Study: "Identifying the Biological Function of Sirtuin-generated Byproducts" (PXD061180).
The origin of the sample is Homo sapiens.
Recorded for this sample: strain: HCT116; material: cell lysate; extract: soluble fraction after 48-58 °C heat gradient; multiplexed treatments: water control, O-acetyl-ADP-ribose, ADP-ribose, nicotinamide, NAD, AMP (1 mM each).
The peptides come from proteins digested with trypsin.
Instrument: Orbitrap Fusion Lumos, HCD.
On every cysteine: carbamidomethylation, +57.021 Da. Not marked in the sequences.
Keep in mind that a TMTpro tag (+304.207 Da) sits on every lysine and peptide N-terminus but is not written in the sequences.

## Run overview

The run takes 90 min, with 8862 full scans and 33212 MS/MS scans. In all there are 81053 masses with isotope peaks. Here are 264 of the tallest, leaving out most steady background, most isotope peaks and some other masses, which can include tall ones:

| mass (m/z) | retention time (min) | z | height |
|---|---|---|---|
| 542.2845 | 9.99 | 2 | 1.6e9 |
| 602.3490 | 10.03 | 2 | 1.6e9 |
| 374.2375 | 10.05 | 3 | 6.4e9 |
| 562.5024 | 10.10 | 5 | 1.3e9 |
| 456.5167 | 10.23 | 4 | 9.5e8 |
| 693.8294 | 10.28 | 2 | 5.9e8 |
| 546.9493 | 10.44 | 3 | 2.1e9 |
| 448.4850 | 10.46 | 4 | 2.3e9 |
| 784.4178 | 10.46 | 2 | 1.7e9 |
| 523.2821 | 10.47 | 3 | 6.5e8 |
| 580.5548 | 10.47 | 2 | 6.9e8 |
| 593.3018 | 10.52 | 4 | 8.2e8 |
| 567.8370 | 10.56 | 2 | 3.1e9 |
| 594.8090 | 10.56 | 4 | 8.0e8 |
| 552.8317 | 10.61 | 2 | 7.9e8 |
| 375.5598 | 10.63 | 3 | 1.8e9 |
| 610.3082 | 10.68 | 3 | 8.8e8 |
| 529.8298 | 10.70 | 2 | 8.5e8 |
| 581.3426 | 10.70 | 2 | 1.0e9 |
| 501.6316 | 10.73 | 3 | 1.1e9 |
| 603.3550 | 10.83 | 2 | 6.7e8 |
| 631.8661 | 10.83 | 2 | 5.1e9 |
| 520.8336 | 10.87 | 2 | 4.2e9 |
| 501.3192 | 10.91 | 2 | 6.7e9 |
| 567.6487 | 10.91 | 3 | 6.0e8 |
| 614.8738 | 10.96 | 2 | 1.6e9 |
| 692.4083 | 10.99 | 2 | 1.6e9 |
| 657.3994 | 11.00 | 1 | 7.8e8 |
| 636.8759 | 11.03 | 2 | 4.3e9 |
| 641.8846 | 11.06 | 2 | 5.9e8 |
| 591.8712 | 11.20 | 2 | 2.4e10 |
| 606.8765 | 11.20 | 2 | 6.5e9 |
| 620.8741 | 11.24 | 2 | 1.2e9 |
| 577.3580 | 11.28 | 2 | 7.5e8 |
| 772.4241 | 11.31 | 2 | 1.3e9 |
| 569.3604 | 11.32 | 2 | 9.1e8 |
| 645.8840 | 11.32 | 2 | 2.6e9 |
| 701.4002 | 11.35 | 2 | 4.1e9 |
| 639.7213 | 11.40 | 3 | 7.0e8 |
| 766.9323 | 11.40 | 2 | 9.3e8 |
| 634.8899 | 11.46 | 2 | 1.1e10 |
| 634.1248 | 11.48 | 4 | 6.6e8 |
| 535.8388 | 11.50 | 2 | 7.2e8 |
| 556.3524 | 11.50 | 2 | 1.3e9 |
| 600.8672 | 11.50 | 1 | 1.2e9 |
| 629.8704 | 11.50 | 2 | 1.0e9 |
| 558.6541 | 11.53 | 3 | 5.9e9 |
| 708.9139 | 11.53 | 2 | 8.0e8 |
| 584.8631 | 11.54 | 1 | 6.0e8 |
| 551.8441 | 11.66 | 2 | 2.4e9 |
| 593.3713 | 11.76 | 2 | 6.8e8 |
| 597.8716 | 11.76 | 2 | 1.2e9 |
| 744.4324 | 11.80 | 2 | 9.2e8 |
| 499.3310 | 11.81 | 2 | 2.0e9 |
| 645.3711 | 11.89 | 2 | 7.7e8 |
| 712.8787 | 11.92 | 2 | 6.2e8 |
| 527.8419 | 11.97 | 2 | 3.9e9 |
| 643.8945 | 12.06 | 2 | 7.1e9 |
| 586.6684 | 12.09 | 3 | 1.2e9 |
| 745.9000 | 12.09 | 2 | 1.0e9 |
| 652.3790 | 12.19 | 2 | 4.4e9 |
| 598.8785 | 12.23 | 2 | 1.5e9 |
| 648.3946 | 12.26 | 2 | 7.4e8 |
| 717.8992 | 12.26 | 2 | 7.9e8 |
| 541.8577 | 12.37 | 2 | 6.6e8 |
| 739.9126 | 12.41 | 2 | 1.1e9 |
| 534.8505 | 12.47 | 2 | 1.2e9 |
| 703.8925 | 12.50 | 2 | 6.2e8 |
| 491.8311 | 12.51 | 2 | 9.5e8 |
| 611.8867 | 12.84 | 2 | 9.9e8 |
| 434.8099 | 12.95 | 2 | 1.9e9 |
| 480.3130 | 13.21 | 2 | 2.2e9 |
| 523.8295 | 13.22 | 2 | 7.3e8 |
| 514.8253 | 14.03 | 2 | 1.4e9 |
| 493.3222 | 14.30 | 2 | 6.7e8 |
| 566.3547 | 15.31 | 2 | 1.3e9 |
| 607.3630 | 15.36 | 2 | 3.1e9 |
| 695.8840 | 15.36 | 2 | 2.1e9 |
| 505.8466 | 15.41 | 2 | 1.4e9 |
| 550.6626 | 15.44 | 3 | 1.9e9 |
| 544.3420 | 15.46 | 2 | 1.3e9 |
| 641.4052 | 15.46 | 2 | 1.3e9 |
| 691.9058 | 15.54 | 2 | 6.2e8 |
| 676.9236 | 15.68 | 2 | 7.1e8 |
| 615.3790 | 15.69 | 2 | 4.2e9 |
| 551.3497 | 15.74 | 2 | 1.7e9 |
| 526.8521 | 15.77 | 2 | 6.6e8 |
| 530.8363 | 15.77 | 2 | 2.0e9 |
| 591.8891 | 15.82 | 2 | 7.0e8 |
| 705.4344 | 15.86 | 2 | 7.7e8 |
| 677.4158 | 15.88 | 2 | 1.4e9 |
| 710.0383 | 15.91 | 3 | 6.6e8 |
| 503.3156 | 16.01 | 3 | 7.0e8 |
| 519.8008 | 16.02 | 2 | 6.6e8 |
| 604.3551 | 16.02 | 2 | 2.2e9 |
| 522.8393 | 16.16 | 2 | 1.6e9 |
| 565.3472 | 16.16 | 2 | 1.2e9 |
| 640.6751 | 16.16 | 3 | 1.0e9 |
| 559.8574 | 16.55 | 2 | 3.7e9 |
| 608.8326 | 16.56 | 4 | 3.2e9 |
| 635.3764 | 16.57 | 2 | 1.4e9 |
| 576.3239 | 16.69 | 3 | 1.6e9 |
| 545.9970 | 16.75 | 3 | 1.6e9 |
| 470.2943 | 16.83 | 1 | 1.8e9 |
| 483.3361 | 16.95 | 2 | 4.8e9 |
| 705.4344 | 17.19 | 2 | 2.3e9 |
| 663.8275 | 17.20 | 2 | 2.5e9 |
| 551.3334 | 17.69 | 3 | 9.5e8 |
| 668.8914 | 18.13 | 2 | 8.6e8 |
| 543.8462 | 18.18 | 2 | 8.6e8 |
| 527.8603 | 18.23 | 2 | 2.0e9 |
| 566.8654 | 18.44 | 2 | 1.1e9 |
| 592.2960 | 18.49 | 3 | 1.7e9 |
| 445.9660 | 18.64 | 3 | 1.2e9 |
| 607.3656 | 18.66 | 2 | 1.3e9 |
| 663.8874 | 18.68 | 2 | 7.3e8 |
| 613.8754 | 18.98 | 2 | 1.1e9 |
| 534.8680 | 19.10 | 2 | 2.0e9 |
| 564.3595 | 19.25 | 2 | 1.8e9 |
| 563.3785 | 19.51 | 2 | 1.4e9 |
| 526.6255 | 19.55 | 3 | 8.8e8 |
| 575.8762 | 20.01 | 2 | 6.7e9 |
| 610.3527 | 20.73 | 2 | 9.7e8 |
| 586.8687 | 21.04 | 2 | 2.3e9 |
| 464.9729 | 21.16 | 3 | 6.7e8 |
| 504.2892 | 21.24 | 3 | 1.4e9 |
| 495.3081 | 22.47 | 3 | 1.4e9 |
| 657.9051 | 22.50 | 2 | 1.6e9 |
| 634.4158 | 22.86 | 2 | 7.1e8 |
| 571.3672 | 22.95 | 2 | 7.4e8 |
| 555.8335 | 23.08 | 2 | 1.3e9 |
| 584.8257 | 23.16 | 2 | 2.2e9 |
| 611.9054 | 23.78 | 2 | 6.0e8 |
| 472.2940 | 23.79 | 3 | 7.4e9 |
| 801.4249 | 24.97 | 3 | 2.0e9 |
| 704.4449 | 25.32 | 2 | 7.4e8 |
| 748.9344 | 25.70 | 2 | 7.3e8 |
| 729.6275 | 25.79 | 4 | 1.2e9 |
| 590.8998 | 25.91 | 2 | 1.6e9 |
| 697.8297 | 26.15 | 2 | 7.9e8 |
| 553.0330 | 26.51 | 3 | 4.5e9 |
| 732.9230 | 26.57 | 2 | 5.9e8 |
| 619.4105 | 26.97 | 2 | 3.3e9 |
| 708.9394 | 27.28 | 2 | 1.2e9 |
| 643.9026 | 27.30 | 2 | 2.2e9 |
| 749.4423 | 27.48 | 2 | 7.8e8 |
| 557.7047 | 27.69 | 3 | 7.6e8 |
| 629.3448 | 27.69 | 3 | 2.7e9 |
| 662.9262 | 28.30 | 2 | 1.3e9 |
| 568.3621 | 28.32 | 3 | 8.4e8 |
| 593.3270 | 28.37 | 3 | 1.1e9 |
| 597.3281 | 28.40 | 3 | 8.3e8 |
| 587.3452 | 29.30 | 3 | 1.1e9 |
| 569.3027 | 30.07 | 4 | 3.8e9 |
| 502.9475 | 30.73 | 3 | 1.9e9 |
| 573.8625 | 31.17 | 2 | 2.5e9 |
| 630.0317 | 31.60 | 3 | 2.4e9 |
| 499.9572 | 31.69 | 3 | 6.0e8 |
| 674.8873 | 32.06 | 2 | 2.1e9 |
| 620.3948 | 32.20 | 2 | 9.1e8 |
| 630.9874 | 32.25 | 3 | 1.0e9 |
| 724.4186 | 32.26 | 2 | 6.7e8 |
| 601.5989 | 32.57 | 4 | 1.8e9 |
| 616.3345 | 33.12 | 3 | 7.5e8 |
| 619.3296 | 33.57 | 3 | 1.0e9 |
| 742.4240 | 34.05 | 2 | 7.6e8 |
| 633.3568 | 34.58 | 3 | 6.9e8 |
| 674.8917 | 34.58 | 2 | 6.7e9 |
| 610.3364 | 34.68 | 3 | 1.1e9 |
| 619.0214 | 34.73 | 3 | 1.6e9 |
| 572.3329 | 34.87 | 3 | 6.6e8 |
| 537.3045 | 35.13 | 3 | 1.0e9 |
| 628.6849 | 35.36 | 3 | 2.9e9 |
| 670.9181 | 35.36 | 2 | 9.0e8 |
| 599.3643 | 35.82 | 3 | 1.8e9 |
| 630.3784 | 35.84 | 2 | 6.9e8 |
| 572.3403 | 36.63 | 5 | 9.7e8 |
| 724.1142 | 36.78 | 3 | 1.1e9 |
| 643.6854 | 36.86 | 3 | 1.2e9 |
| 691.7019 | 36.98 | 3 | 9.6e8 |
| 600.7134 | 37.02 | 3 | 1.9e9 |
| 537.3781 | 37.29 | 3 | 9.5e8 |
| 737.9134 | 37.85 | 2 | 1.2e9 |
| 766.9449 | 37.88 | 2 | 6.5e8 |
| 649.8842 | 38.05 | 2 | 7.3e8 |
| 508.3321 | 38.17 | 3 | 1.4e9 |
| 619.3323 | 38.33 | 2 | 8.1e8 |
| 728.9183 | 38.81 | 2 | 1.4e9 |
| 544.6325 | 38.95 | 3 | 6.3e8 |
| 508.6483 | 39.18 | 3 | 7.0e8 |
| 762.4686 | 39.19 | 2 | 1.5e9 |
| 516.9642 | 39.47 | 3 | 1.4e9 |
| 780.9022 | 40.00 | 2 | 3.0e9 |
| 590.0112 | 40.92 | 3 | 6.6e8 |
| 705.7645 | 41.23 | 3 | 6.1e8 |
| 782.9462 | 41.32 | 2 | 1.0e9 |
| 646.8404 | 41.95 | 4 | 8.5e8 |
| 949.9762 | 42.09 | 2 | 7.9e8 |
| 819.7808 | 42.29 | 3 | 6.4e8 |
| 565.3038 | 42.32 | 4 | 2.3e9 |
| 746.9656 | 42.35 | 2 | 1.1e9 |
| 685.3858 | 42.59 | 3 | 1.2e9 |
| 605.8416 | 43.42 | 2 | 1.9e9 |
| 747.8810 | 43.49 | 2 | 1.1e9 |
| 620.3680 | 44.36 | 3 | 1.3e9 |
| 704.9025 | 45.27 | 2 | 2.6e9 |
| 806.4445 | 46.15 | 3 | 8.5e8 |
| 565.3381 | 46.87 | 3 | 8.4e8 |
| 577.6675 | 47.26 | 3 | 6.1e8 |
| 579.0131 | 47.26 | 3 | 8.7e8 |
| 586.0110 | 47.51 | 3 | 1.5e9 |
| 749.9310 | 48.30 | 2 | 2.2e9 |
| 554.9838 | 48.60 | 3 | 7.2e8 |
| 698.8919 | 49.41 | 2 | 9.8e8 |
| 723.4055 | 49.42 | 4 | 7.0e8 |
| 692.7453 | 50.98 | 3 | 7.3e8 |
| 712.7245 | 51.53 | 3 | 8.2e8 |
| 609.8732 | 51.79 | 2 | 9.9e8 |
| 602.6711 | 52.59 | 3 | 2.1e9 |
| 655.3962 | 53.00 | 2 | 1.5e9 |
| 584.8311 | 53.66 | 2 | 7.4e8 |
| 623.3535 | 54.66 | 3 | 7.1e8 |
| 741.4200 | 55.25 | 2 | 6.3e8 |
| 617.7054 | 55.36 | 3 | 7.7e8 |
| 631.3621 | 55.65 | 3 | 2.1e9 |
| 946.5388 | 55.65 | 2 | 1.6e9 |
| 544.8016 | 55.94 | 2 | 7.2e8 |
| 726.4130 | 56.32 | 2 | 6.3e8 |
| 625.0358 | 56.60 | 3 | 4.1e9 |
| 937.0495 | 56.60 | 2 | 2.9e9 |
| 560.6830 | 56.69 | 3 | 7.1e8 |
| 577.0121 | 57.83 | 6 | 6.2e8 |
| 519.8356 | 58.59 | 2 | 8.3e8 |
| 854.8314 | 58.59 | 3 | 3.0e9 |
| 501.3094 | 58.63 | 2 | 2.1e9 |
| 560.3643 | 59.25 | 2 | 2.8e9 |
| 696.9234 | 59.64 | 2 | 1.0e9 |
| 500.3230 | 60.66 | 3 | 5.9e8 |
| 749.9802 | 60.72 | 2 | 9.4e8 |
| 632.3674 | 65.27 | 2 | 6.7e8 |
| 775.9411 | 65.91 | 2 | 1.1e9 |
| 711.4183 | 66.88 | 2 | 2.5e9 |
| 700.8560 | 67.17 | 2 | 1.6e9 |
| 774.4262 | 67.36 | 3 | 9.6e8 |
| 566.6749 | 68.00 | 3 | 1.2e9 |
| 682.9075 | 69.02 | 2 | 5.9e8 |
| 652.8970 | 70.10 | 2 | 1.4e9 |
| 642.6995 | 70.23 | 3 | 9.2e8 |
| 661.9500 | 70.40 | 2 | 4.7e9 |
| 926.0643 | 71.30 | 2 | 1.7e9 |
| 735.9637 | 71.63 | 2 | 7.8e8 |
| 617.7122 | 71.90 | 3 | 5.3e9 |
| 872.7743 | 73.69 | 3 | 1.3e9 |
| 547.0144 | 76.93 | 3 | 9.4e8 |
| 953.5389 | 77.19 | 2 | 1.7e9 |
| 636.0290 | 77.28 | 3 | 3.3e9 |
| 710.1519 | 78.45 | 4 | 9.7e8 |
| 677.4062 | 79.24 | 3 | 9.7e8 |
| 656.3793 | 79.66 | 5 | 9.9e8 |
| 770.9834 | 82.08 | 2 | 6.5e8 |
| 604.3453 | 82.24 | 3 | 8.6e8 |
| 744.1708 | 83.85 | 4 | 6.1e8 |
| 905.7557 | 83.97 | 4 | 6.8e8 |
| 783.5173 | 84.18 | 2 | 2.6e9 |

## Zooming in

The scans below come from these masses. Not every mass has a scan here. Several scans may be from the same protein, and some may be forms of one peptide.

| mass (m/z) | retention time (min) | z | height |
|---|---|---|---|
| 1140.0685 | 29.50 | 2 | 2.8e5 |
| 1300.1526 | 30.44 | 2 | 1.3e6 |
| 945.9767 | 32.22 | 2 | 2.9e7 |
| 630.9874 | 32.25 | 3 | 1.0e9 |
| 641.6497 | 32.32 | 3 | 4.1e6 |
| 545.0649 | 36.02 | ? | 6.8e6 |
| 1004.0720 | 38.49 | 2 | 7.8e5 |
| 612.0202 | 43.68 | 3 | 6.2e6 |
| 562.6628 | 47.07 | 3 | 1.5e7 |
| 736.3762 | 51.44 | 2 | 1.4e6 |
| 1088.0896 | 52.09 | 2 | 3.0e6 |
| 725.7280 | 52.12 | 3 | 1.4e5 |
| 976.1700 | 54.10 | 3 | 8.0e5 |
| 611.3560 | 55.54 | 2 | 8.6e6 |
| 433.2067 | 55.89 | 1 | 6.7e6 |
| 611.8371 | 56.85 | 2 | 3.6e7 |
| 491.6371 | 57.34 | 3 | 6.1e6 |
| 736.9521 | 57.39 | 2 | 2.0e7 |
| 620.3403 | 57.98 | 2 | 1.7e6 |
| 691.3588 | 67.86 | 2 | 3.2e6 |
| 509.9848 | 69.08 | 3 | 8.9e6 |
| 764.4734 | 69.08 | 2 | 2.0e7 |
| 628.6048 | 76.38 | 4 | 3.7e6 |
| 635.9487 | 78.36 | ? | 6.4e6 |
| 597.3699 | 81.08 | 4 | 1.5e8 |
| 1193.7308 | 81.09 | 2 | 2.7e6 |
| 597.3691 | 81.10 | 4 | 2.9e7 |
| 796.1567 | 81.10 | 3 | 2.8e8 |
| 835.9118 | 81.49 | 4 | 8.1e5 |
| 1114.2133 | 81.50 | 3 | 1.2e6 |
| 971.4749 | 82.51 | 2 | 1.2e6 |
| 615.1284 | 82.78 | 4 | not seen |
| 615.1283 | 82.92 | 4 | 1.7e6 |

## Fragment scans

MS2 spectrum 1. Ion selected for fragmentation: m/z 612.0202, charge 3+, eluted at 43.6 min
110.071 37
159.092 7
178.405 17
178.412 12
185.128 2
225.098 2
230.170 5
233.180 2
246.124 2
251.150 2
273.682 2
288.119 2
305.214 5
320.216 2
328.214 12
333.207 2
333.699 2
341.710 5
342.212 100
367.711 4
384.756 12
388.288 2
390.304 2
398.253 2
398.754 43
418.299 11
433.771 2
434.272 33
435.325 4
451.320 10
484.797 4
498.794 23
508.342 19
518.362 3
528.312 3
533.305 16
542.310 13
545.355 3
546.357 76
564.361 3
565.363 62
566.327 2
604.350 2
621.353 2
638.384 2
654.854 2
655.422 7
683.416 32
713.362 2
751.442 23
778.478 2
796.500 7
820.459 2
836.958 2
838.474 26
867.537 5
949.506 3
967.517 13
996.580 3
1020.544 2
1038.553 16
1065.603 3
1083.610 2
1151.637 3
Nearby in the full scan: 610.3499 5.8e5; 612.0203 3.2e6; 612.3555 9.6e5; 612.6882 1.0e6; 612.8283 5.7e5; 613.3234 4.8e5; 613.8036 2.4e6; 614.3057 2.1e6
Proposed peptide: LQHLAESWGGK
Reliability: 0.99
Other contenders: none found
Interpreted peaks:
H immonium: 110.071
W immonium: 159.092
internal-LA: 185.128
internal-HL: 251.150
internal-AES: 288.119
tag ion: 305.214
b3-H2O^2: 333.207
b3-NH3^2: 333.699
b3^2: 342.212
y4-NH3^2: 367.711
a1: 390.304
b4^2: 398.754
b1: 418.299
b5^2: 434.272
y1: 451.320
b6^2: 498.794
y2: 508.342
a2: 518.362
b7-H2O^2: 533.305
b7^2: 542.310
b2: 546.357
y3: 565.363
b9-H2O^2: 654.854
a3: 655.422
b3: 683.416
y4: 751.442
b4: 796.500
y5-H2O: 820.459
y5: 838.474
b5: 867.537
y6-H2O: 949.506
y6: 967.517
b6: 996.580
y7-H2O: 1020.544
y7: 1038.553
b7-H2O: 1065.603
b7: 1083.610
y8: 1151.637

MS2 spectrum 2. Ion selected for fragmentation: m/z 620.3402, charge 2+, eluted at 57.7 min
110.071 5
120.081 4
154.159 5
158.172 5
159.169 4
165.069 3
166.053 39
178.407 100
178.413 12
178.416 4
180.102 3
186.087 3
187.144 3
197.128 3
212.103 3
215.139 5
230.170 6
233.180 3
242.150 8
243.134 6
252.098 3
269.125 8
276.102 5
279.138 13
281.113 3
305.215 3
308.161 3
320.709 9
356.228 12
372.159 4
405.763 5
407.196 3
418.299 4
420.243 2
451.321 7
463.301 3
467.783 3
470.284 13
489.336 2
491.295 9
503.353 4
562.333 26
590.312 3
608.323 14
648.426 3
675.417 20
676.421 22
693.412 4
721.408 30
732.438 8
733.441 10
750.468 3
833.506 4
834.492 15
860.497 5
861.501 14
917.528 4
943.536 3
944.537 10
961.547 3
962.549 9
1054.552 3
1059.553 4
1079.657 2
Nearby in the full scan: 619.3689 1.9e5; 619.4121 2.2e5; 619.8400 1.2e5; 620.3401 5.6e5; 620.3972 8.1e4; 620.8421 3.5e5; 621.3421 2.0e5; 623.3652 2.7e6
Proposed peptide: WAIGQTLM[Oxidation]
Reliability: 0.99
Other contenders: none found
Interpreted peaks:
y1: 166.053
y2-CH4SO: 215.139
internal-AIG: 242.150
y2: 279.138
tag ion: 305.215
a1: 463.301
b1: 491.295
b2: 562.333
b3: 675.417
b4: 732.438
b5: 860.497
b6-H2O: 943.536
b6: 961.547

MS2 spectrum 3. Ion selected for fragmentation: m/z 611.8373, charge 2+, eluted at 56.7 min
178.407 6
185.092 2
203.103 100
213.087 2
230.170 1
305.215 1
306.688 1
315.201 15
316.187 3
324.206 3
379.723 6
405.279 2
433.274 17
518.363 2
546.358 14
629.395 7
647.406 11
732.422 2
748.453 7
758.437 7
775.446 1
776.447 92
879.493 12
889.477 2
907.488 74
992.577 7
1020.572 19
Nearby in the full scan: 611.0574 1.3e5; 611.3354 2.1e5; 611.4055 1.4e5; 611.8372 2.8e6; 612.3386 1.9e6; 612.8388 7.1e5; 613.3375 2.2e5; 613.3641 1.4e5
Proposed peptide: QLTEMLPS
Reliability: 0.99
Other contenders: none found
Interpreted peaks:
y2-H2O: 185.092
y2: 203.103
tag ion: 305.215
y3: 316.187
a1: 405.279
b1: 433.274
a2: 518.363
b2: 546.358
b3-H2O: 629.395
b3: 647.406
a4: 748.453
b4-H2O: 758.437
b4: 776.447
a5: 879.493
b5-H2O: 889.477
b5: 907.488
a6: 992.577
b6: 1020.572

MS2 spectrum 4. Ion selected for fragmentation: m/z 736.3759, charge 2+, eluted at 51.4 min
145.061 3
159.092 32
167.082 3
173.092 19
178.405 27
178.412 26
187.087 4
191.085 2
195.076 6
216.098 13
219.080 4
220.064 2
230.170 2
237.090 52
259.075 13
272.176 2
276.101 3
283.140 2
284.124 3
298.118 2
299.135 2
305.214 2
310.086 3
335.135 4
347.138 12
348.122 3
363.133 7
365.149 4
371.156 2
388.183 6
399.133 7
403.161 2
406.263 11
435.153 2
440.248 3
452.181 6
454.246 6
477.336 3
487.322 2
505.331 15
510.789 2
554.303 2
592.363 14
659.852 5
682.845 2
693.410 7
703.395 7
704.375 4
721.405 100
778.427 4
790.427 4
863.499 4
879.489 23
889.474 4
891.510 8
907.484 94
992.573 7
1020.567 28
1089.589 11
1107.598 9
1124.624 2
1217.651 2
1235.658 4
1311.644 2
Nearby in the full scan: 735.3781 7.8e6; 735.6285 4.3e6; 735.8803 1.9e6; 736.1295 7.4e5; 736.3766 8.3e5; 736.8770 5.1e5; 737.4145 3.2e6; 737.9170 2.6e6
Proposed peptide: TVSEWISQM[Oxidation]A
Reliability: 0.99
Other contenders: none found
Interpreted peaks:
W immonium: 159.092
y2-CH4SO: 173.092
internal-SQ: 216.098
y2-H2O: 219.080
y2: 237.090
internal-QM[Oxidation]: 276.101
tag ion: 305.214
y3-H2O: 347.138
y3-NH3: 348.122
internal-SQM[Oxidation]: 363.133
y3: 365.149
y4-CH4SO: 388.183
internal-SEW: 403.161
b1: 406.263
y4-NH3: 435.153
y4: 452.181
a2: 477.336
b2-H2O: 487.322
b2: 505.331
b3: 592.363
a4: 693.410
b4-H2O: 703.395
p-CH4SO^2: 704.375
b4: 721.405
a5: 879.489
b5-H2O: 889.474
b5: 907.484
a6: 992.573
b6: 1020.567
b7-H2O: 1089.589
b7: 1107.598
b8-H2O: 1217.651
b8: 1235.658

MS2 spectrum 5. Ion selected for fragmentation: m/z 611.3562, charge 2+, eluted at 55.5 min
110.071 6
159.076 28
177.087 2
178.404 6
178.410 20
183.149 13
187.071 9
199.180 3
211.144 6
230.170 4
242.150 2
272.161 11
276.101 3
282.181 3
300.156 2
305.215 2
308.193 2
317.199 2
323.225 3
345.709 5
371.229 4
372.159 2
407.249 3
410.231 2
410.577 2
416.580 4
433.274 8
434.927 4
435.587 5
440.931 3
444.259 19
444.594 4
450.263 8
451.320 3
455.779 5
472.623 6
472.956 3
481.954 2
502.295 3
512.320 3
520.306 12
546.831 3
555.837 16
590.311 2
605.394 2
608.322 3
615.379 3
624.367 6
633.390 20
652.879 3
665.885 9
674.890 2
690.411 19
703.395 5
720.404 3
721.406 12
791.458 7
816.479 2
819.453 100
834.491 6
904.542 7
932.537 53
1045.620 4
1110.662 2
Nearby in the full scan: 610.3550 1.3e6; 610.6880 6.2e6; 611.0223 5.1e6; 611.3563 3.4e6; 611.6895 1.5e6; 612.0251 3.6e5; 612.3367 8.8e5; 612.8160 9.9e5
Proposed peptide: QSLGELIGT
Reliability: 0.99
Other contenders: none found
Interpreted peaks:
y2-H2O: 159.076
y2: 177.087
internal-GE: 187.071
y3-H2O: 272.161
internal-LGE: 300.156
tag ion: 305.215
b1: 433.274
b2-H2O: 502.295
b2: 520.306
a3: 605.394
b3-H2O: 615.379
b3: 633.390
b4: 690.411
a5: 791.458
b5: 819.453
a6: 904.542
b6: 932.537
b7: 1045.620

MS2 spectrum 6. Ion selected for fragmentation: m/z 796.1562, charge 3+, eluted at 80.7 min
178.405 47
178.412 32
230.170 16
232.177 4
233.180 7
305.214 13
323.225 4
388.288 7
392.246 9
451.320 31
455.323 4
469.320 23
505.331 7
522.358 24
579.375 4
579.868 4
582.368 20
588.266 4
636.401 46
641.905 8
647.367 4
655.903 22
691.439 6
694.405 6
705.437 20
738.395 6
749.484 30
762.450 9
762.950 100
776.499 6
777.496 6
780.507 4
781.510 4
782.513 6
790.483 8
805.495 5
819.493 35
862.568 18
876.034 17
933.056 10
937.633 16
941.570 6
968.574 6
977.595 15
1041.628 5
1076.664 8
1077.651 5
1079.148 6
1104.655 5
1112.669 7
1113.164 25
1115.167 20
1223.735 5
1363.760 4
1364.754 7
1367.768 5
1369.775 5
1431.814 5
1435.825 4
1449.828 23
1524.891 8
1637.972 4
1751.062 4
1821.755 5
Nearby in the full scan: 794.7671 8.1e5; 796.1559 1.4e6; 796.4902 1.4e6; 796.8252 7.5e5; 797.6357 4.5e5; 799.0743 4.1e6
Proposed peptide: SLKPEFVDIINAK
Reliability: 0.99
Other contenders: none found
Interpreted peaks:
tag ion: 305.214
b1: 392.246
y1: 451.320
b3^2: 469.320
b2: 505.331
y2: 522.358
b5^2: 582.368
internal-PEFVD: 588.266
y3: 636.401
b6^2: 655.903
b7^2: 705.437
y4: 749.484
b8^2: 762.950
p-NH3^3: 790.483
b9^2: 819.493
y5: 862.568
b10^2: 876.034
b11^2: 933.056
b3: 937.633
y11^2: 941.570
b12^2: 968.574
y6: 977.595
y7: 1076.664
y8: 1223.735
y10-H2O: 1431.814
y10: 1449.828
b8: 1524.891
b9: 1637.972
b10: 1751.062

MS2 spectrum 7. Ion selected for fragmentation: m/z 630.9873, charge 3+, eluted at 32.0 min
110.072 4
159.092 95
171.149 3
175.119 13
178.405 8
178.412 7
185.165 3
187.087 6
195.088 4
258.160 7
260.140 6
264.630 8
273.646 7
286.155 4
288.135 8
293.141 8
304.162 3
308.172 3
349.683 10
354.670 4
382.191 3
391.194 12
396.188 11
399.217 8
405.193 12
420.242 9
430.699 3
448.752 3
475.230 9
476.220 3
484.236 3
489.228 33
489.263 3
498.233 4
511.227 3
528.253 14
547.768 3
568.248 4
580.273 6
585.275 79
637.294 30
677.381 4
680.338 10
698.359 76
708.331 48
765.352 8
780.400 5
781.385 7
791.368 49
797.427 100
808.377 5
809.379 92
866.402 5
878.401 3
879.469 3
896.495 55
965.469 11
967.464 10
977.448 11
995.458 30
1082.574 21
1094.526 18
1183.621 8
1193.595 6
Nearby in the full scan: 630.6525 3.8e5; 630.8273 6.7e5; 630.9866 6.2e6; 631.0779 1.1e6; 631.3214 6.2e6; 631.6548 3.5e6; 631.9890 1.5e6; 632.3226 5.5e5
Proposed peptide: DCGATWVVLGHSER
Reliability: 0.99
Other contenders: none found
Interpreted peaks:
H immonium: 110.072
W immonium: 159.092
y1: 175.119
internal-GH: 195.088
internal-WV-CO: 258.160
internal-TW-CO: 260.140
y4^2: 264.630
internal-WV: 286.155
internal-TW: 288.135
y5^2: 293.141
y2: 304.162
internal-LGH: 308.172
y6^2: 349.683
y3: 391.194
y7^2: 399.217
b1: 420.242
y8^2: 448.752
y4-NH3: 511.227
y4: 528.253
y5-NH3: 568.248
b2: 580.273
y5: 585.275
b3: 637.294
a4: 680.338
y6: 698.359
b4: 708.331
y7-NH3: 780.400
a5: 781.385
b5-H2O: 791.368
y7: 797.427
b5: 809.379
y8-NH3: 879.469
y8: 896.495
a6: 967.464
b6-H2O: 977.448
b6: 995.458
y9: 1082.574
b7: 1094.526
y10: 1183.621
b8: 1193.595

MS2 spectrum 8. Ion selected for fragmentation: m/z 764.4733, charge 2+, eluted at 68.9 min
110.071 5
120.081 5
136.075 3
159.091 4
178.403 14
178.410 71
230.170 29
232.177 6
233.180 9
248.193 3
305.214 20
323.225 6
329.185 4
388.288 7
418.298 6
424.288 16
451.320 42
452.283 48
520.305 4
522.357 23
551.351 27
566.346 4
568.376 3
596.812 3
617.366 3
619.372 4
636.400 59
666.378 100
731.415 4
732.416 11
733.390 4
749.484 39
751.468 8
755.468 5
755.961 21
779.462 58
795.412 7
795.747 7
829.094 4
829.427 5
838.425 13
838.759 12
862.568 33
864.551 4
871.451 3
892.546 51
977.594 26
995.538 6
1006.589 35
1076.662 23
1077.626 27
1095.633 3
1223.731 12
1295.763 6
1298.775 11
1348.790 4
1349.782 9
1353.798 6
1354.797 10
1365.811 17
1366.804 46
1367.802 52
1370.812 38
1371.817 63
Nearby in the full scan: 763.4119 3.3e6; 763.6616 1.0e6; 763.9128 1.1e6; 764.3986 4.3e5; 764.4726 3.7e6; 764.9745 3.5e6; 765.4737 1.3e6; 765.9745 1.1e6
Against scan 6, the neutral mass is about 858.51 Da lighter. Shared peaks include scan 6's y1, y2, y3, y4, y5, y6 and y7. Shifted by that mass: that scan's b8 to 666.378 (b3 here), b9 to 779.462 (b4 here), b10 to 892.546 (b5 here).
Proposed peptide: FVDIINAK
Reliability: 0.99
Other contenders: none found
Interpreted peaks:
F immonium: 120.081
tag ion: 305.214
a1: 424.288
y1: 451.320
b1: 452.283
y2: 522.357
b2: 551.351
y3-NH3: 619.372
y3: 636.400
b3: 666.378
y4: 749.484
a4: 751.468
p-H2O^2: 755.468
p-NH3^2: 755.961
b4: 779.462
y5: 862.568
a5: 864.551
b5: 892.546
y6: 977.594
b6: 1006.589
y7: 1076.662
b7: 1077.626

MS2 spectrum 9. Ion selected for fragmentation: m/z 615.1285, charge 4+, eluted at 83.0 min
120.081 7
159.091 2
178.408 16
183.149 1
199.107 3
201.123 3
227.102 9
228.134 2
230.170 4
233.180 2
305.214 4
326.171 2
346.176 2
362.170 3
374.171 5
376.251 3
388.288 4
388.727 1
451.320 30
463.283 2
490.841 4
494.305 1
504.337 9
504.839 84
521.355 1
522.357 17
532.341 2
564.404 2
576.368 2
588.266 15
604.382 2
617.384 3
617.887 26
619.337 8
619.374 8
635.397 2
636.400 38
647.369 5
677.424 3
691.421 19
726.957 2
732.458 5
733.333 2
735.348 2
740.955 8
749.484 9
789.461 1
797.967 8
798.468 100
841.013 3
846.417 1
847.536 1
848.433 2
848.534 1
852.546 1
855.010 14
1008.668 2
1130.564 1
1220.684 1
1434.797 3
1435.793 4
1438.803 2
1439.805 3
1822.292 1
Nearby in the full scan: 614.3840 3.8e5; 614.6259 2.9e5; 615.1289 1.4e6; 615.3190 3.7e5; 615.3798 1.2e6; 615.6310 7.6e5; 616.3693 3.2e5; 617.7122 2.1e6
Relative to scan 6, this peptide measures about 71.04 Da heavier. The peaks in common include that scan's y1, y2, y3 and y4. Shifted by that mass, divided by the ion's charge: that scan's b1 to 463.283 (b2 here), b2 to 576.368 (b3 here), b3 to 1008.668 (b4 here), b3^2 to 504.839 (b4^2 here), b5^2 to 617.887 (b6^2 here).
Proposed peptide: ASLKPEFVDIINAK
Reliability: 0.99
Other contenders: none found
Interpreted peaks:
F immonium: 120.081
internal-PE-CO: 199.107
internal-SL: 201.123
internal-PE: 227.102
internal-IN: 228.134
tag ion: 305.214
internal-FVD: 362.170
internal-PEF: 374.171
b1: 376.251
y1: 451.320
b2: 463.283
b4^2: 504.839
y2: 522.357
b3: 576.368
internal-PEFVD: 588.266
b6^2: 617.887
y3-NH3: 619.374
y3: 636.400
b7^2: 691.421
y4-NH3: 732.458
b8^2: 740.955
y4: 749.484
b9-H2O^2: 789.461
b9^2: 798.468
b10^2: 855.010
b4: 1008.668

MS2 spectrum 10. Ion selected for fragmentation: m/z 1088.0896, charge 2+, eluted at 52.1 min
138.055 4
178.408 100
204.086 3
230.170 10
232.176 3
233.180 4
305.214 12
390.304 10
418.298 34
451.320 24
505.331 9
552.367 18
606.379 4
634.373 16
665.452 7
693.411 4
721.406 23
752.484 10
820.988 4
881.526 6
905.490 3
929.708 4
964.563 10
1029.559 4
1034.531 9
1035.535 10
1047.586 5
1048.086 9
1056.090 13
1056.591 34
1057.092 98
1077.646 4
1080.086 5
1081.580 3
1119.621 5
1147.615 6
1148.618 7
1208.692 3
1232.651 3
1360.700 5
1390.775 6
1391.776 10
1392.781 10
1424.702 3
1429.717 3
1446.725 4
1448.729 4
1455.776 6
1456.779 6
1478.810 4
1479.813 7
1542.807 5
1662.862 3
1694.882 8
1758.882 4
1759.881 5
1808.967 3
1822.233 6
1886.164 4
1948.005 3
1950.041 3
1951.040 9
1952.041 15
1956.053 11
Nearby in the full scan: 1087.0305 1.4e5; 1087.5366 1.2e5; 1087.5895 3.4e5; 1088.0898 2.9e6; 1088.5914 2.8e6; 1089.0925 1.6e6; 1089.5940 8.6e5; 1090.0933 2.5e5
Proposed peptide: ISESPSEIM[Oxidation]ESLTK
Reliability: 0.99
Other contenders: none found
Interpreted peaks:
tag ion: 305.214
a1: 390.304
b1: 418.298
y1: 451.320
b2: 505.331
y2: 552.367
a3: 606.379
b3: 634.373
y3: 665.452
a4: 693.411
b4: 721.406
y4: 752.484
y5: 881.526
b6: 905.490
y6-CH4SO: 964.563
b7: 1034.531
b7 iso1: 1035.535
p-CH4SO^2: 1056.090
y7-CH4SO: 1077.646
a8: 1119.621
b8: 1147.615
b8 iso1: 1148.618
y10-CH4SO: 1390.775
b11-CH4SO: 1446.725

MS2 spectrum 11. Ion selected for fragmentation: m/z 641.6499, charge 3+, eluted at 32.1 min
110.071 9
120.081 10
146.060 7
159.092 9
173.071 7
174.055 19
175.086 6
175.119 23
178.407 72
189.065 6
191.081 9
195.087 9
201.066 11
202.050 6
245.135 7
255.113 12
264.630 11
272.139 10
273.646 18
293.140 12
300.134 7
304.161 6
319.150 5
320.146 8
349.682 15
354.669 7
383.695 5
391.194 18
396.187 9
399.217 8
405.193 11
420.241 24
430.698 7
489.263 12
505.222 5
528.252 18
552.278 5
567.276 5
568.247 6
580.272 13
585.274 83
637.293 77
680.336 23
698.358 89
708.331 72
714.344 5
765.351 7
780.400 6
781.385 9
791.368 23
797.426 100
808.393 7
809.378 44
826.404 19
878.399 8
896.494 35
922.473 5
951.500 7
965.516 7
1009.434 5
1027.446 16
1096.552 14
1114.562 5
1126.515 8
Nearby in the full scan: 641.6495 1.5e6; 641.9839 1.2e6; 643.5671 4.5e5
Relative to scan 7, this peptide measures about 31.99 Da heavier. Recurring here: scan 7's y4^2, y5, y5^2, y6, y6^2, y7, y7^2 and y8. Shifted by that mass: that scan's b6 to 1027.446, b7 to 1126.515, y9 to 1114.562.
Proposed peptide: DCGATW[Dioxidation]VVLGHSER
Reliability: 0.90
Other contenders: none found
Interpreted peaks:
H immonium: 110.071
W immonium: 159.092
y1: 175.119
internal-GH: 195.087
y4^2: 264.630
y5^2: 293.140
y2: 304.161
y6^2: 349.682
y3: 391.194
y7^2: 399.217
b1: 420.241
y4: 528.252
a2: 552.278
y5-NH3: 568.247
b2: 580.272
y5: 585.274
b3: 637.293
a4: 680.336
y6: 698.358
b4: 708.331
y7-NH3: 780.400
a5: 781.385
b5-H2O: 791.368
y7: 797.426
b5: 809.378
y8: 896.494
b6-H2O: 1009.434
b6: 1027.446
y9-H2O: 1096.552
y9: 1114.562
b7: 1126.515

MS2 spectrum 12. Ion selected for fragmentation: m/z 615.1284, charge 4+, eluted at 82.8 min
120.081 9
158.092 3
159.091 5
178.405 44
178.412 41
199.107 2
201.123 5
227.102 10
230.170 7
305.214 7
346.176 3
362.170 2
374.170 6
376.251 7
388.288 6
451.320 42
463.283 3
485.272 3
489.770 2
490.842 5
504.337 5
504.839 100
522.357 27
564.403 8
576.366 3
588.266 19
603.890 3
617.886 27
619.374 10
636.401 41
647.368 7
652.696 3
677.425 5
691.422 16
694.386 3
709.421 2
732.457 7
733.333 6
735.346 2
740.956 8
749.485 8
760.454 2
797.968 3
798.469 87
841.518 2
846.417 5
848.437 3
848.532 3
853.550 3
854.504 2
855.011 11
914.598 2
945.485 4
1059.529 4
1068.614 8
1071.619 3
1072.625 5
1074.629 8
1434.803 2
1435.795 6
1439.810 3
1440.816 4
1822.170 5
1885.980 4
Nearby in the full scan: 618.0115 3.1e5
The same precursor as scan 9 and at about the same time. The peaks in common include that scan's b7^2, b8^2, b9^2, b10^2, y1, y2, y3 and y4.
Proposed peptide: ASLKPEFVDIINAK
Reliability: 0.99
Other contenders: none found
Interpreted peaks:
F immonium: 120.081
internal-PE-CO: 199.107
internal-SL: 201.123
internal-PE: 227.102
tag ion: 305.214
internal-FVD: 362.170
internal-PEF: 374.170
b1: 376.251
y1: 451.320
b2: 463.283
b4^2: 504.839
y2: 522.357
b3: 576.366
internal-PEFVD: 588.266
b6^2: 617.886
y3-NH3: 619.374
y3: 636.401
b7^2: 691.422
y4-NH3: 732.457
b8^2: 740.956
y4: 749.485
b9^2: 798.469
b10^2: 855.011

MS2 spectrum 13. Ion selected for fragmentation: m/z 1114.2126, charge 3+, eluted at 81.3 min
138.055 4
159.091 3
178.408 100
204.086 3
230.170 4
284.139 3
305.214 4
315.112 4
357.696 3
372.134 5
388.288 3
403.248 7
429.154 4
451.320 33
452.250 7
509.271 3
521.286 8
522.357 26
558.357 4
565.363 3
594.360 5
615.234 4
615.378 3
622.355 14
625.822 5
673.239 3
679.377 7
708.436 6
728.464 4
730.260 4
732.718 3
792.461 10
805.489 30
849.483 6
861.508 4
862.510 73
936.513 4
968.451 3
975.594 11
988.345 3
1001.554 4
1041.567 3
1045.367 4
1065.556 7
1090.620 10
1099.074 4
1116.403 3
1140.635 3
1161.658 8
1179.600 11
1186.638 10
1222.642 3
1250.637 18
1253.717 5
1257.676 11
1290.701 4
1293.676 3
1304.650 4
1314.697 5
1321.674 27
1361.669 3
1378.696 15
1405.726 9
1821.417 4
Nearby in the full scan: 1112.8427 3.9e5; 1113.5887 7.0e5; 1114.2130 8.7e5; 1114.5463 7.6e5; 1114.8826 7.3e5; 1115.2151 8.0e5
Proposed peptide: M[Oxidation]GIGLGSENAAGPCNWDEADIGPWAK
Reliability: 0.99
Other contenders: none found
Interpreted peaks:
W immonium: 159.091
internal-PW: 284.139
tag ion: 305.214
internal-GPC: 315.112
internal-PCN: 372.134
y4^2: 403.248
internal-GPCN: 429.154
y1: 451.320
b1: 452.250
b2: 509.271
y2: 522.357
b3-CH4SO: 558.357
a3: 594.360
b4-CH4SO: 615.378
b3: 622.355
internal-PCNWD: 673.239
b4: 679.377
y3: 708.436
b5-CH4SO: 728.464
b5: 792.461
y4: 805.489
b6: 849.483
y5: 862.510
b7: 936.513
y6: 975.594
b8-CH4SO: 1001.554
b8: 1065.556
y7: 1090.620
y8: 1161.658
b9: 1179.600
b10-CH4SO: 1186.638
a10: 1222.642
b10: 1250.637
b11-CH4SO: 1257.676
y9: 1290.701
a11: 1293.676
b11-NH3: 1304.650
b12-CH4SO: 1314.697
b11: 1321.674
b12-NH3: 1361.669
b12: 1378.696
y10: 1405.726

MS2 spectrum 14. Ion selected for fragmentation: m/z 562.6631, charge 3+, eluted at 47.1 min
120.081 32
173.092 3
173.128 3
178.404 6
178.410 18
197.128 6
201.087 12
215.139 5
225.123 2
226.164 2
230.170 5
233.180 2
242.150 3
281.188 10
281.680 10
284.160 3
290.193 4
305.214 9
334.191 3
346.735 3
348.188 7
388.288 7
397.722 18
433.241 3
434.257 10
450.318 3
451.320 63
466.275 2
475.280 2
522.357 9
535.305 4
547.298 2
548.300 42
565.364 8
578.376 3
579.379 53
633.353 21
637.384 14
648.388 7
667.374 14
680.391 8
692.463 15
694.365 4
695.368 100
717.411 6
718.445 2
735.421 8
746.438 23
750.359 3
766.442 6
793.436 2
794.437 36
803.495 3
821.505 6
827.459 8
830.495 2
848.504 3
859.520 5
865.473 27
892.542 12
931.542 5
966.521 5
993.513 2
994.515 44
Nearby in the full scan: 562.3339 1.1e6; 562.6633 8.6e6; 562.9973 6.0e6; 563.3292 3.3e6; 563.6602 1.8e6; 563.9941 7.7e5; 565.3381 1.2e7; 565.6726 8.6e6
Proposed peptide: ENFVAEIQK
Reliability: 0.99
Other contenders: none found
Interpreted peaks:
F immonium: 120.081
internal-AE-CO: 173.092
internal-AE: 201.087
y1^2: 226.164
internal-IQ: 242.150
y2-NH3^2: 281.680
y2^2: 290.193
tag ion: 305.214
y3^2: 346.735
b1: 434.257
y1: 451.320
b2: 548.300
y2: 579.379
a3: 667.374
y3: 692.463
b3: 695.368
a4: 766.442
b4: 794.437
y4-H2O: 803.495
y4: 821.505
b5: 865.473
y5: 892.542
a6: 966.521
b6: 994.515
Looks chimeric with: ETLSLTVDAK/3 at m/z 562.34, with y2 522.357, b2 535.305, y3 637.384, b3 648.388, b4 735.421, b5 848.504

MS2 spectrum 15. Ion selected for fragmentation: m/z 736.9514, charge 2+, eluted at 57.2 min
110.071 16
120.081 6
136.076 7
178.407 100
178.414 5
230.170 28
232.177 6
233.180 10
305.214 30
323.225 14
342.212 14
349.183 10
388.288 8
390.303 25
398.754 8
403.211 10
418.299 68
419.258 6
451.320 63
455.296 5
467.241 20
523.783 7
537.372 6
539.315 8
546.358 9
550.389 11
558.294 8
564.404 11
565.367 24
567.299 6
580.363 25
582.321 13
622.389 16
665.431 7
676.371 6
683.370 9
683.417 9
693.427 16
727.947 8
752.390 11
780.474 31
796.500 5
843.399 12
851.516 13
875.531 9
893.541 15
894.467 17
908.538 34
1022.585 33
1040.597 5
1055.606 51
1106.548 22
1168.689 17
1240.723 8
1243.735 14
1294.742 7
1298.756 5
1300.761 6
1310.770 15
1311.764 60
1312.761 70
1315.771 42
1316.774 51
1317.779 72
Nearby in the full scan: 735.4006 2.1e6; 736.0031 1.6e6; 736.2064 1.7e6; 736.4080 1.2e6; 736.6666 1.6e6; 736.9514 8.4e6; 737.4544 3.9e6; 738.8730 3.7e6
Proposed peptide: LFGASLEK
Reliability: 0.98
Other contenders: none found
Interpreted peaks:
F immonium: 120.081
tag ion: 305.214
a1: 390.303
b1: 418.299
y1: 451.320
a2: 537.372
b2: 565.367
y2: 580.363
b3: 622.389
a4: 665.431
b4: 693.427
p-H2O^2: 727.947
y4: 780.474
y5: 851.516
b6-H2O: 875.531
b6: 893.541
y6: 908.538
b7: 1022.585
y7: 1055.606

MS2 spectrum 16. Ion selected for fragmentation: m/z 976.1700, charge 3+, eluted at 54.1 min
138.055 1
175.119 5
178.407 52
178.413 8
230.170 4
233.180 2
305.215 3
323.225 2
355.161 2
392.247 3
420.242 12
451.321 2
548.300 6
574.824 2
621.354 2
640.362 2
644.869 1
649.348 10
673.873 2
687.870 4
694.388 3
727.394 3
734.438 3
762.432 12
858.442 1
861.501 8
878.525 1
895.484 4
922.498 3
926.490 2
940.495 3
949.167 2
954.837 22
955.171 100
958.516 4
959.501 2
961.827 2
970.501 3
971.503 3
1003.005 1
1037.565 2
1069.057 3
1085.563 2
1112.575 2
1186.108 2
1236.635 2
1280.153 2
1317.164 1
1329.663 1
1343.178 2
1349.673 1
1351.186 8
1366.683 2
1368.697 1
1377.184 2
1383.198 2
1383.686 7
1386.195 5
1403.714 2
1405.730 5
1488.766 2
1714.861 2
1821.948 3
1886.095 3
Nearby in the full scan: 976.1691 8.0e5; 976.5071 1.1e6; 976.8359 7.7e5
Proposed peptide: STFSPAPRPEM[Oxidation]PGTVEVESTFLAR
Reliability: 0.90
Other contenders: none found
Interpreted peaks:
y1: 175.119
tag ion: 305.215
b1: 392.247
b8^2: 574.824
b3: 640.362
b10^2: 687.870
y6: 694.388
b4: 727.394
b6: 895.484
y8: 922.498
p-CH4SO^3: 954.837
p-NH3^3: 970.501
b16^2: 1003.005
y13: 1405.730
y14-CH4SO: 1488.766
y16-CH4SO: 1714.861

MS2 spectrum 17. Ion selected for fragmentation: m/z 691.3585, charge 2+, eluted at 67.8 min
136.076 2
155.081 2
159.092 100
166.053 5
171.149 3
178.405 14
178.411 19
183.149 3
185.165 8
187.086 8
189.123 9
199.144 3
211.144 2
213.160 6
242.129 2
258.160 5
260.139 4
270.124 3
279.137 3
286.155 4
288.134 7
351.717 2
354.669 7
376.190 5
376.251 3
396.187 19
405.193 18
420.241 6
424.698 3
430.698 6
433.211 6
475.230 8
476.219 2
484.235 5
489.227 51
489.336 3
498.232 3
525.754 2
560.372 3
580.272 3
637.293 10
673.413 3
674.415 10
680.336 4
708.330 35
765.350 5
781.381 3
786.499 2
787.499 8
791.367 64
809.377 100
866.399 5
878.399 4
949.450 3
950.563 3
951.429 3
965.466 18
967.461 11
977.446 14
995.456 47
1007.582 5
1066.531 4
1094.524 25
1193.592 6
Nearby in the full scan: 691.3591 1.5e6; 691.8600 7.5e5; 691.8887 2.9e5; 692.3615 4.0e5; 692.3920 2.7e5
Relative to scan 7, the neutral mass is about 509.24 Da lighter. The peaks in common include that scan's b1, b2, b3, b4, b5, b6, b7 and b8. Moved by the same mass: scan 7's y6 to 189.123 (y2 here).
Proposed peptide: DCGATWVVLG
Reliability: 0.99
Other contenders: none found
Interpreted peaks:
W immonium: 159.092
internal-VV-CO: 171.149
internal-VL-CO: 185.165
y2: 189.123
internal-VV: 199.144
internal-VL: 213.160
internal-WV-CO: 258.160
internal-TW-CO: 260.139
internal-TW-H2O: 270.124
internal-WV: 286.155
internal-TW: 288.134
b1: 420.241
b2: 580.272
b3: 637.293
a4: 680.336
b4: 708.330
a5: 781.381
b5-H2O: 791.367
b5: 809.377
a6: 967.461
b6-H2O: 977.446
b6: 995.456
a7: 1066.531
b7: 1094.524
b8: 1193.592

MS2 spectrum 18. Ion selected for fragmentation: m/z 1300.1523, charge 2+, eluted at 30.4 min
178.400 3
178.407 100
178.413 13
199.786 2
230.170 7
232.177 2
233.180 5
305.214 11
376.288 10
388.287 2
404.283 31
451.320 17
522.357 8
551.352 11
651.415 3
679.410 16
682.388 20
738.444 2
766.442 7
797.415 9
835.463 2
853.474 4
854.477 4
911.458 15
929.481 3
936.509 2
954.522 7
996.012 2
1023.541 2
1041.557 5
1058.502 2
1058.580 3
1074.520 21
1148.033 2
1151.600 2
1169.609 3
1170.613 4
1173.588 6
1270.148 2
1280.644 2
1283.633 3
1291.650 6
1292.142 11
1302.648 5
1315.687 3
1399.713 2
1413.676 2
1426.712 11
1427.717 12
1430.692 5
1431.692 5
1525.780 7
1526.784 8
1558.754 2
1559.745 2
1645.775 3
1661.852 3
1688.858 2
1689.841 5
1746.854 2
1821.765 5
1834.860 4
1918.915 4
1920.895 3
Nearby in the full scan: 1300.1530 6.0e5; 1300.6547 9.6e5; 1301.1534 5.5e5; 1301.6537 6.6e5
Proposed peptide: VFQSSTSQEQVYNDCAK
Reliability: 0.99
Other contenders: none found
Interpreted peaks:
tag ion: 305.214
a1: 376.288
b1: 404.283
y1: 451.320
y2: 522.357
b2: 551.352
a3: 651.415
b3: 679.410
y3: 682.388
a4: 738.444
b4: 766.442
y4: 797.415
b5-H2O: 835.463
b5: 853.474
b5 iso1: 854.477
y5: 911.458
b6-H2O: 936.509
b6: 954.522
b7-H2O: 1023.541
b7: 1041.557
y6: 1074.520
b8-H2O: 1151.600
b8: 1169.609
b8 iso1: 1170.613
y7: 1173.588
b9-H2O: 1280.644
y8-H2O: 1283.633
p-NH3^2: 1291.650
p-NH3^2 iso1: 1292.142
y9-NH3: 1413.676
b10: 1426.712
b10 iso1: 1427.717
y9: 1430.692
y9 iso1: 1431.692
b11: 1525.780
b11 iso1: 1526.784
y10: 1558.754
y10 iso1: 1559.745
y11: 1645.775
b12: 1688.858
y14: 1920.895

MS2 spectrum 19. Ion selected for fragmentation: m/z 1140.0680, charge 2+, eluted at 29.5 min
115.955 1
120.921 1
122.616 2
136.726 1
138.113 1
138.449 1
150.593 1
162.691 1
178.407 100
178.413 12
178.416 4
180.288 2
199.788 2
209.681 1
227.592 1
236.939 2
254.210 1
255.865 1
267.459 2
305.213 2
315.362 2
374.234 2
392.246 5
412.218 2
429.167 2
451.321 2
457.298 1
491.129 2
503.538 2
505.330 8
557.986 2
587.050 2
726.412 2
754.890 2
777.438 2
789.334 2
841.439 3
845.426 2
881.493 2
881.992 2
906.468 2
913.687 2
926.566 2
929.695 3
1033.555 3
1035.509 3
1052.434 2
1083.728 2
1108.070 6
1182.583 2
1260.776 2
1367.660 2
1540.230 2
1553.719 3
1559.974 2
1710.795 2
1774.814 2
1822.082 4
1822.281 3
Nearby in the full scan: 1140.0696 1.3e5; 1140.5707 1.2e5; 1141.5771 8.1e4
Proposed peptide: SLPSGCEFGQADM[Oxidation]QK
Reliability: 0.99
Other contenders: none found
Interpreted peaks:
tag ion: 305.213
b1: 392.246
y1: 451.321
b2: 505.330
y3: 726.412
y4-CH4SO: 777.438
y4: 841.439
b6: 906.468
y7-CH4SO: 1033.555
b7: 1035.509
p-CH4SO^2: 1108.070
b8: 1182.583
b10: 1367.660
b12: 1553.719
y13: 1774.814

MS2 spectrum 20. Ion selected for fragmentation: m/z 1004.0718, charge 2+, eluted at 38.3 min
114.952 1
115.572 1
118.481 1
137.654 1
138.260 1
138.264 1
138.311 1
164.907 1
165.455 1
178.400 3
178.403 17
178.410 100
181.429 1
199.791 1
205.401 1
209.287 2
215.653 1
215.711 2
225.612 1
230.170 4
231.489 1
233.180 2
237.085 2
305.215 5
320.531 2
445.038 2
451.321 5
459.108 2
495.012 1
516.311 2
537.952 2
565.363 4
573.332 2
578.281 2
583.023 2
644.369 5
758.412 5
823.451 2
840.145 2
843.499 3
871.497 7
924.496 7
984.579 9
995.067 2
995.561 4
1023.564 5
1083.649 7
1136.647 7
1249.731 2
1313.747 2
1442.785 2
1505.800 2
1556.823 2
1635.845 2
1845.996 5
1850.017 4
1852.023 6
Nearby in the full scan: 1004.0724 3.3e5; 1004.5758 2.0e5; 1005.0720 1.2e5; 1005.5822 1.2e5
Proposed peptide: PNGANILVTEENK
Reliability: 0.99
Other contenders: none found
Interpreted peaks:
tag ion: 305.215
y1: 451.321
b2: 516.311
y2: 565.363
b3: 573.332
b4: 644.369
b5: 758.412
y4: 823.451
a6: 843.499
b6: 871.497
y5: 924.496
b7: 984.579
p-H2O^2: 995.067
p-NH3^2: 995.561
y6: 1023.564
b8: 1083.649
y7: 1136.647
y8: 1249.731
b10: 1313.747
b11: 1442.785
b12: 1556.823

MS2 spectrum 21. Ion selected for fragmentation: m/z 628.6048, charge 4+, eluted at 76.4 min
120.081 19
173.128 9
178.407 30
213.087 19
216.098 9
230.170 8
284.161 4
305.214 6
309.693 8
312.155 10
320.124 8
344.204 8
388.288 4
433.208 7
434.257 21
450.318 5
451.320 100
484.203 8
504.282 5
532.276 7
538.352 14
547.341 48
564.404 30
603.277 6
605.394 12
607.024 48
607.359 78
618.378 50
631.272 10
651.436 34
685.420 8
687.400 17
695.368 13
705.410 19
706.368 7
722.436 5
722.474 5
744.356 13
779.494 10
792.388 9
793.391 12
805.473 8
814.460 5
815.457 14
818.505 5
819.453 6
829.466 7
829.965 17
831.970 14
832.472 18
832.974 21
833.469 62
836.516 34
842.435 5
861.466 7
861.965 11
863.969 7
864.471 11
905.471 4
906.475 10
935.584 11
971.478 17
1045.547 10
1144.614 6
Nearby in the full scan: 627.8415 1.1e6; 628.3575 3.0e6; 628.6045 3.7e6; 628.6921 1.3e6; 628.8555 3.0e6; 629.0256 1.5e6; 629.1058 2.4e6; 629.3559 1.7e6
Proposed peptide: ELASQPDVDGFLVGGASLK
Reliability: 0.99
Other contenders: none found
Interpreted peaks:
F immonium: 120.081
internal-PD: 213.087
internal-SQ: 216.098
tag ion: 305.214
internal-PDV: 312.155
internal-DGF: 320.124
internal-DGFL: 433.208
b1: 434.257
y1: 451.320
internal-PDVDG: 484.203
b2: 547.341
y2: 564.404
b3: 618.378
internal-PDVDGF: 631.272
y3: 651.436
b4-H2O: 687.400
b4: 705.410
y4: 722.474
y5: 779.494
a5: 805.473
b5-H2O: 815.457
y6-H2O: 818.505
b5: 833.469
y6: 836.516
y7: 935.584
b7: 1045.547
b8: 1144.614

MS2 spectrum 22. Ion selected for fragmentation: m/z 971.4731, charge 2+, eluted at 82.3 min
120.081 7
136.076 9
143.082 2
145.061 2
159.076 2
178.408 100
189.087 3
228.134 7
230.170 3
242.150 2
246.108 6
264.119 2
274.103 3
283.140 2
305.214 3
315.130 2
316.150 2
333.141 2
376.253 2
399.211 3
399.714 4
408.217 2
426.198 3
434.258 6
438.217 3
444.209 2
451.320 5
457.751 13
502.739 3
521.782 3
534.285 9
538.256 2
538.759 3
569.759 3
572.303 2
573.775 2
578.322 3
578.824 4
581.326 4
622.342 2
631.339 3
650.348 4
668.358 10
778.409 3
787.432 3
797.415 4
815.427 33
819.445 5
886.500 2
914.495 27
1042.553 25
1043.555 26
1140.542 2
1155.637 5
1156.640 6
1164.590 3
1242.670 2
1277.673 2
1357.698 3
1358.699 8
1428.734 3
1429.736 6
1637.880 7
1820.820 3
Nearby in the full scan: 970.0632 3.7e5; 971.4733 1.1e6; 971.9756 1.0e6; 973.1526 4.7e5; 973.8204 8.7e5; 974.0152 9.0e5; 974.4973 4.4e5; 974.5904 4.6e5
Proposed peptide: EFSFVQLSDAYSTGS
Reliability: 0.99
Other contenders: none found
Interpreted peaks:
F immonium: 120.081
Y immonium: 136.076
y2-H2O: 145.061
y3-H2O: 246.108
y3: 264.119
internal-SDA: 274.103
tag ion: 305.214
internal-LSD: 316.150
y4-H2O: 333.141
b1: 434.258
internal-QLSD: 444.209
b2: 581.326
b3-H2O: 650.348
b3: 668.358
a4: 787.432
b4-H2O: 797.415
b4: 815.427
a5: 886.500
b5: 914.495
b6: 1042.553
b6 iso1: 1043.555
b7: 1155.637
b7 iso1: 1156.640
b8: 1242.670
b9: 1357.698
b10: 1428.734
b10 iso1: 1429.736

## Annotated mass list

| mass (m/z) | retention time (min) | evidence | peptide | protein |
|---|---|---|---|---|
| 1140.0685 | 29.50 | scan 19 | SLPSGCEFGQADM[Oxidation]QK | HUWE1 |
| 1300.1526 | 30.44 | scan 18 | VFQSSTSQEQVYNDCAK | KIF5B |
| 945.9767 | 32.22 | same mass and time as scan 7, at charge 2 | DCGATWVVLGHSER | TPI1 |
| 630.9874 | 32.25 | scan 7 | DCGATWVVLGHSER | TPI1 |
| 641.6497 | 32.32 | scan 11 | DCGATW[Dioxidation]VVLGHSER | TPI1 |
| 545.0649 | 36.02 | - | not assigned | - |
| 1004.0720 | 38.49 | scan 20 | PNGANILVTEENK | HUWE1 |
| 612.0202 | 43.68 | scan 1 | LQHLAESWGGK | HUWE1 |
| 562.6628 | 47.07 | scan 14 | ENFVAEIQK | HARS2 |
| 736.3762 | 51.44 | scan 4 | TVSEWISQM[Oxidation]A | HUWE1 |
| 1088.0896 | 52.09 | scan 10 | ISESPSEIM[Oxidation]ESLTK | HUWE1 |
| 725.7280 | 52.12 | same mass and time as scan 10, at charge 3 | ISESPSEIM[Oxidation]ESLTK | HUWE1 |
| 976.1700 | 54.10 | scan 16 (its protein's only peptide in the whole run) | STFSPAPRPEM[Oxidation]PGTVEVESTFLAR | PHF3 (rests on one peptide) |
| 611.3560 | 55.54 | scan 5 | QSLGELIGT | TPI1 |
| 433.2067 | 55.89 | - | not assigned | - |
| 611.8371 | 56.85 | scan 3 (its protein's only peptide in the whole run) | QLTEMLPS | BTF3 (rests on one peptide) |
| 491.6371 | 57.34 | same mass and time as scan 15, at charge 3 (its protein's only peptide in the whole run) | LFGASLEK | TXNRD3 (rests on one peptide) |
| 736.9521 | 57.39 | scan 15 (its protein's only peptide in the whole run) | LFGASLEK | TXNRD3 (rests on one peptide) |
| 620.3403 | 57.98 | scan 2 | WAIGQTLM[Oxidation] | COMMD7 |
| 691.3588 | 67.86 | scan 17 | DCGATWVVLG | TPI1 |
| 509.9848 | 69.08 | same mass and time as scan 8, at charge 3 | FVDIINAK | TPI1 |
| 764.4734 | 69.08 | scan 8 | FVDIINAK | TPI1 |
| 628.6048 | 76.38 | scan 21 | ELASQPDVDGFLVGGASLK | TPI1 |
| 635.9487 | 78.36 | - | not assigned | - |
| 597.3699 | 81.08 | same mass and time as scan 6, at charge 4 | SLKPEFVDIINAK | TPI1 |
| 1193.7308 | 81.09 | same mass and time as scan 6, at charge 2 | SLKPEFVDIINAK | TPI1 |
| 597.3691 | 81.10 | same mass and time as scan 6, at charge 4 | SLKPEFVDIINAK | TPI1 |
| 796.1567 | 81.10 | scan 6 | SLKPEFVDIINAK | TPI1 |
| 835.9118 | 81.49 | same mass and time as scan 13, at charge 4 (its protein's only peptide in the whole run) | M[Oxidation]GIGLGSENAAGPCNWDEADIGPWAK | MAGED2 (rests on one peptide) |
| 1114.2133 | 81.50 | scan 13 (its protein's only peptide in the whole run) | M[Oxidation]GIGLGSENAAGPCNWDEADIGPWAK | MAGED2 (rests on one peptide) |
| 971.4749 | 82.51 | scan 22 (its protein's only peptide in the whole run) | EFSFVQLSDAYSTGS | ASL (rests on one peptide) |
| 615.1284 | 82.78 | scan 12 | ASLKPEFVDIINAK | TPI1 |
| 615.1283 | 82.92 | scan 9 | ASLKPEFVDIINAK | TPI1 |

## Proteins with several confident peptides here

- Scans 1, 4, 10, 19 and 20: 5 peptides of E3 ubiquitin-protein ligase HUWE1 (HUWE1, Q7Z6Z7). These scans cover residues 163-173, 232-245, 959-973, 1509-1518 and 4191-4203 of its 4374 residues.
- Scans 5, 6, 7, 8, 9, 11, 12, 17 and 21: 7 peptides of Triosephosphate isomerase (TPI1, P60174). These scans cover residues 20-28, 86-99 and 220-248 of its 249 residues.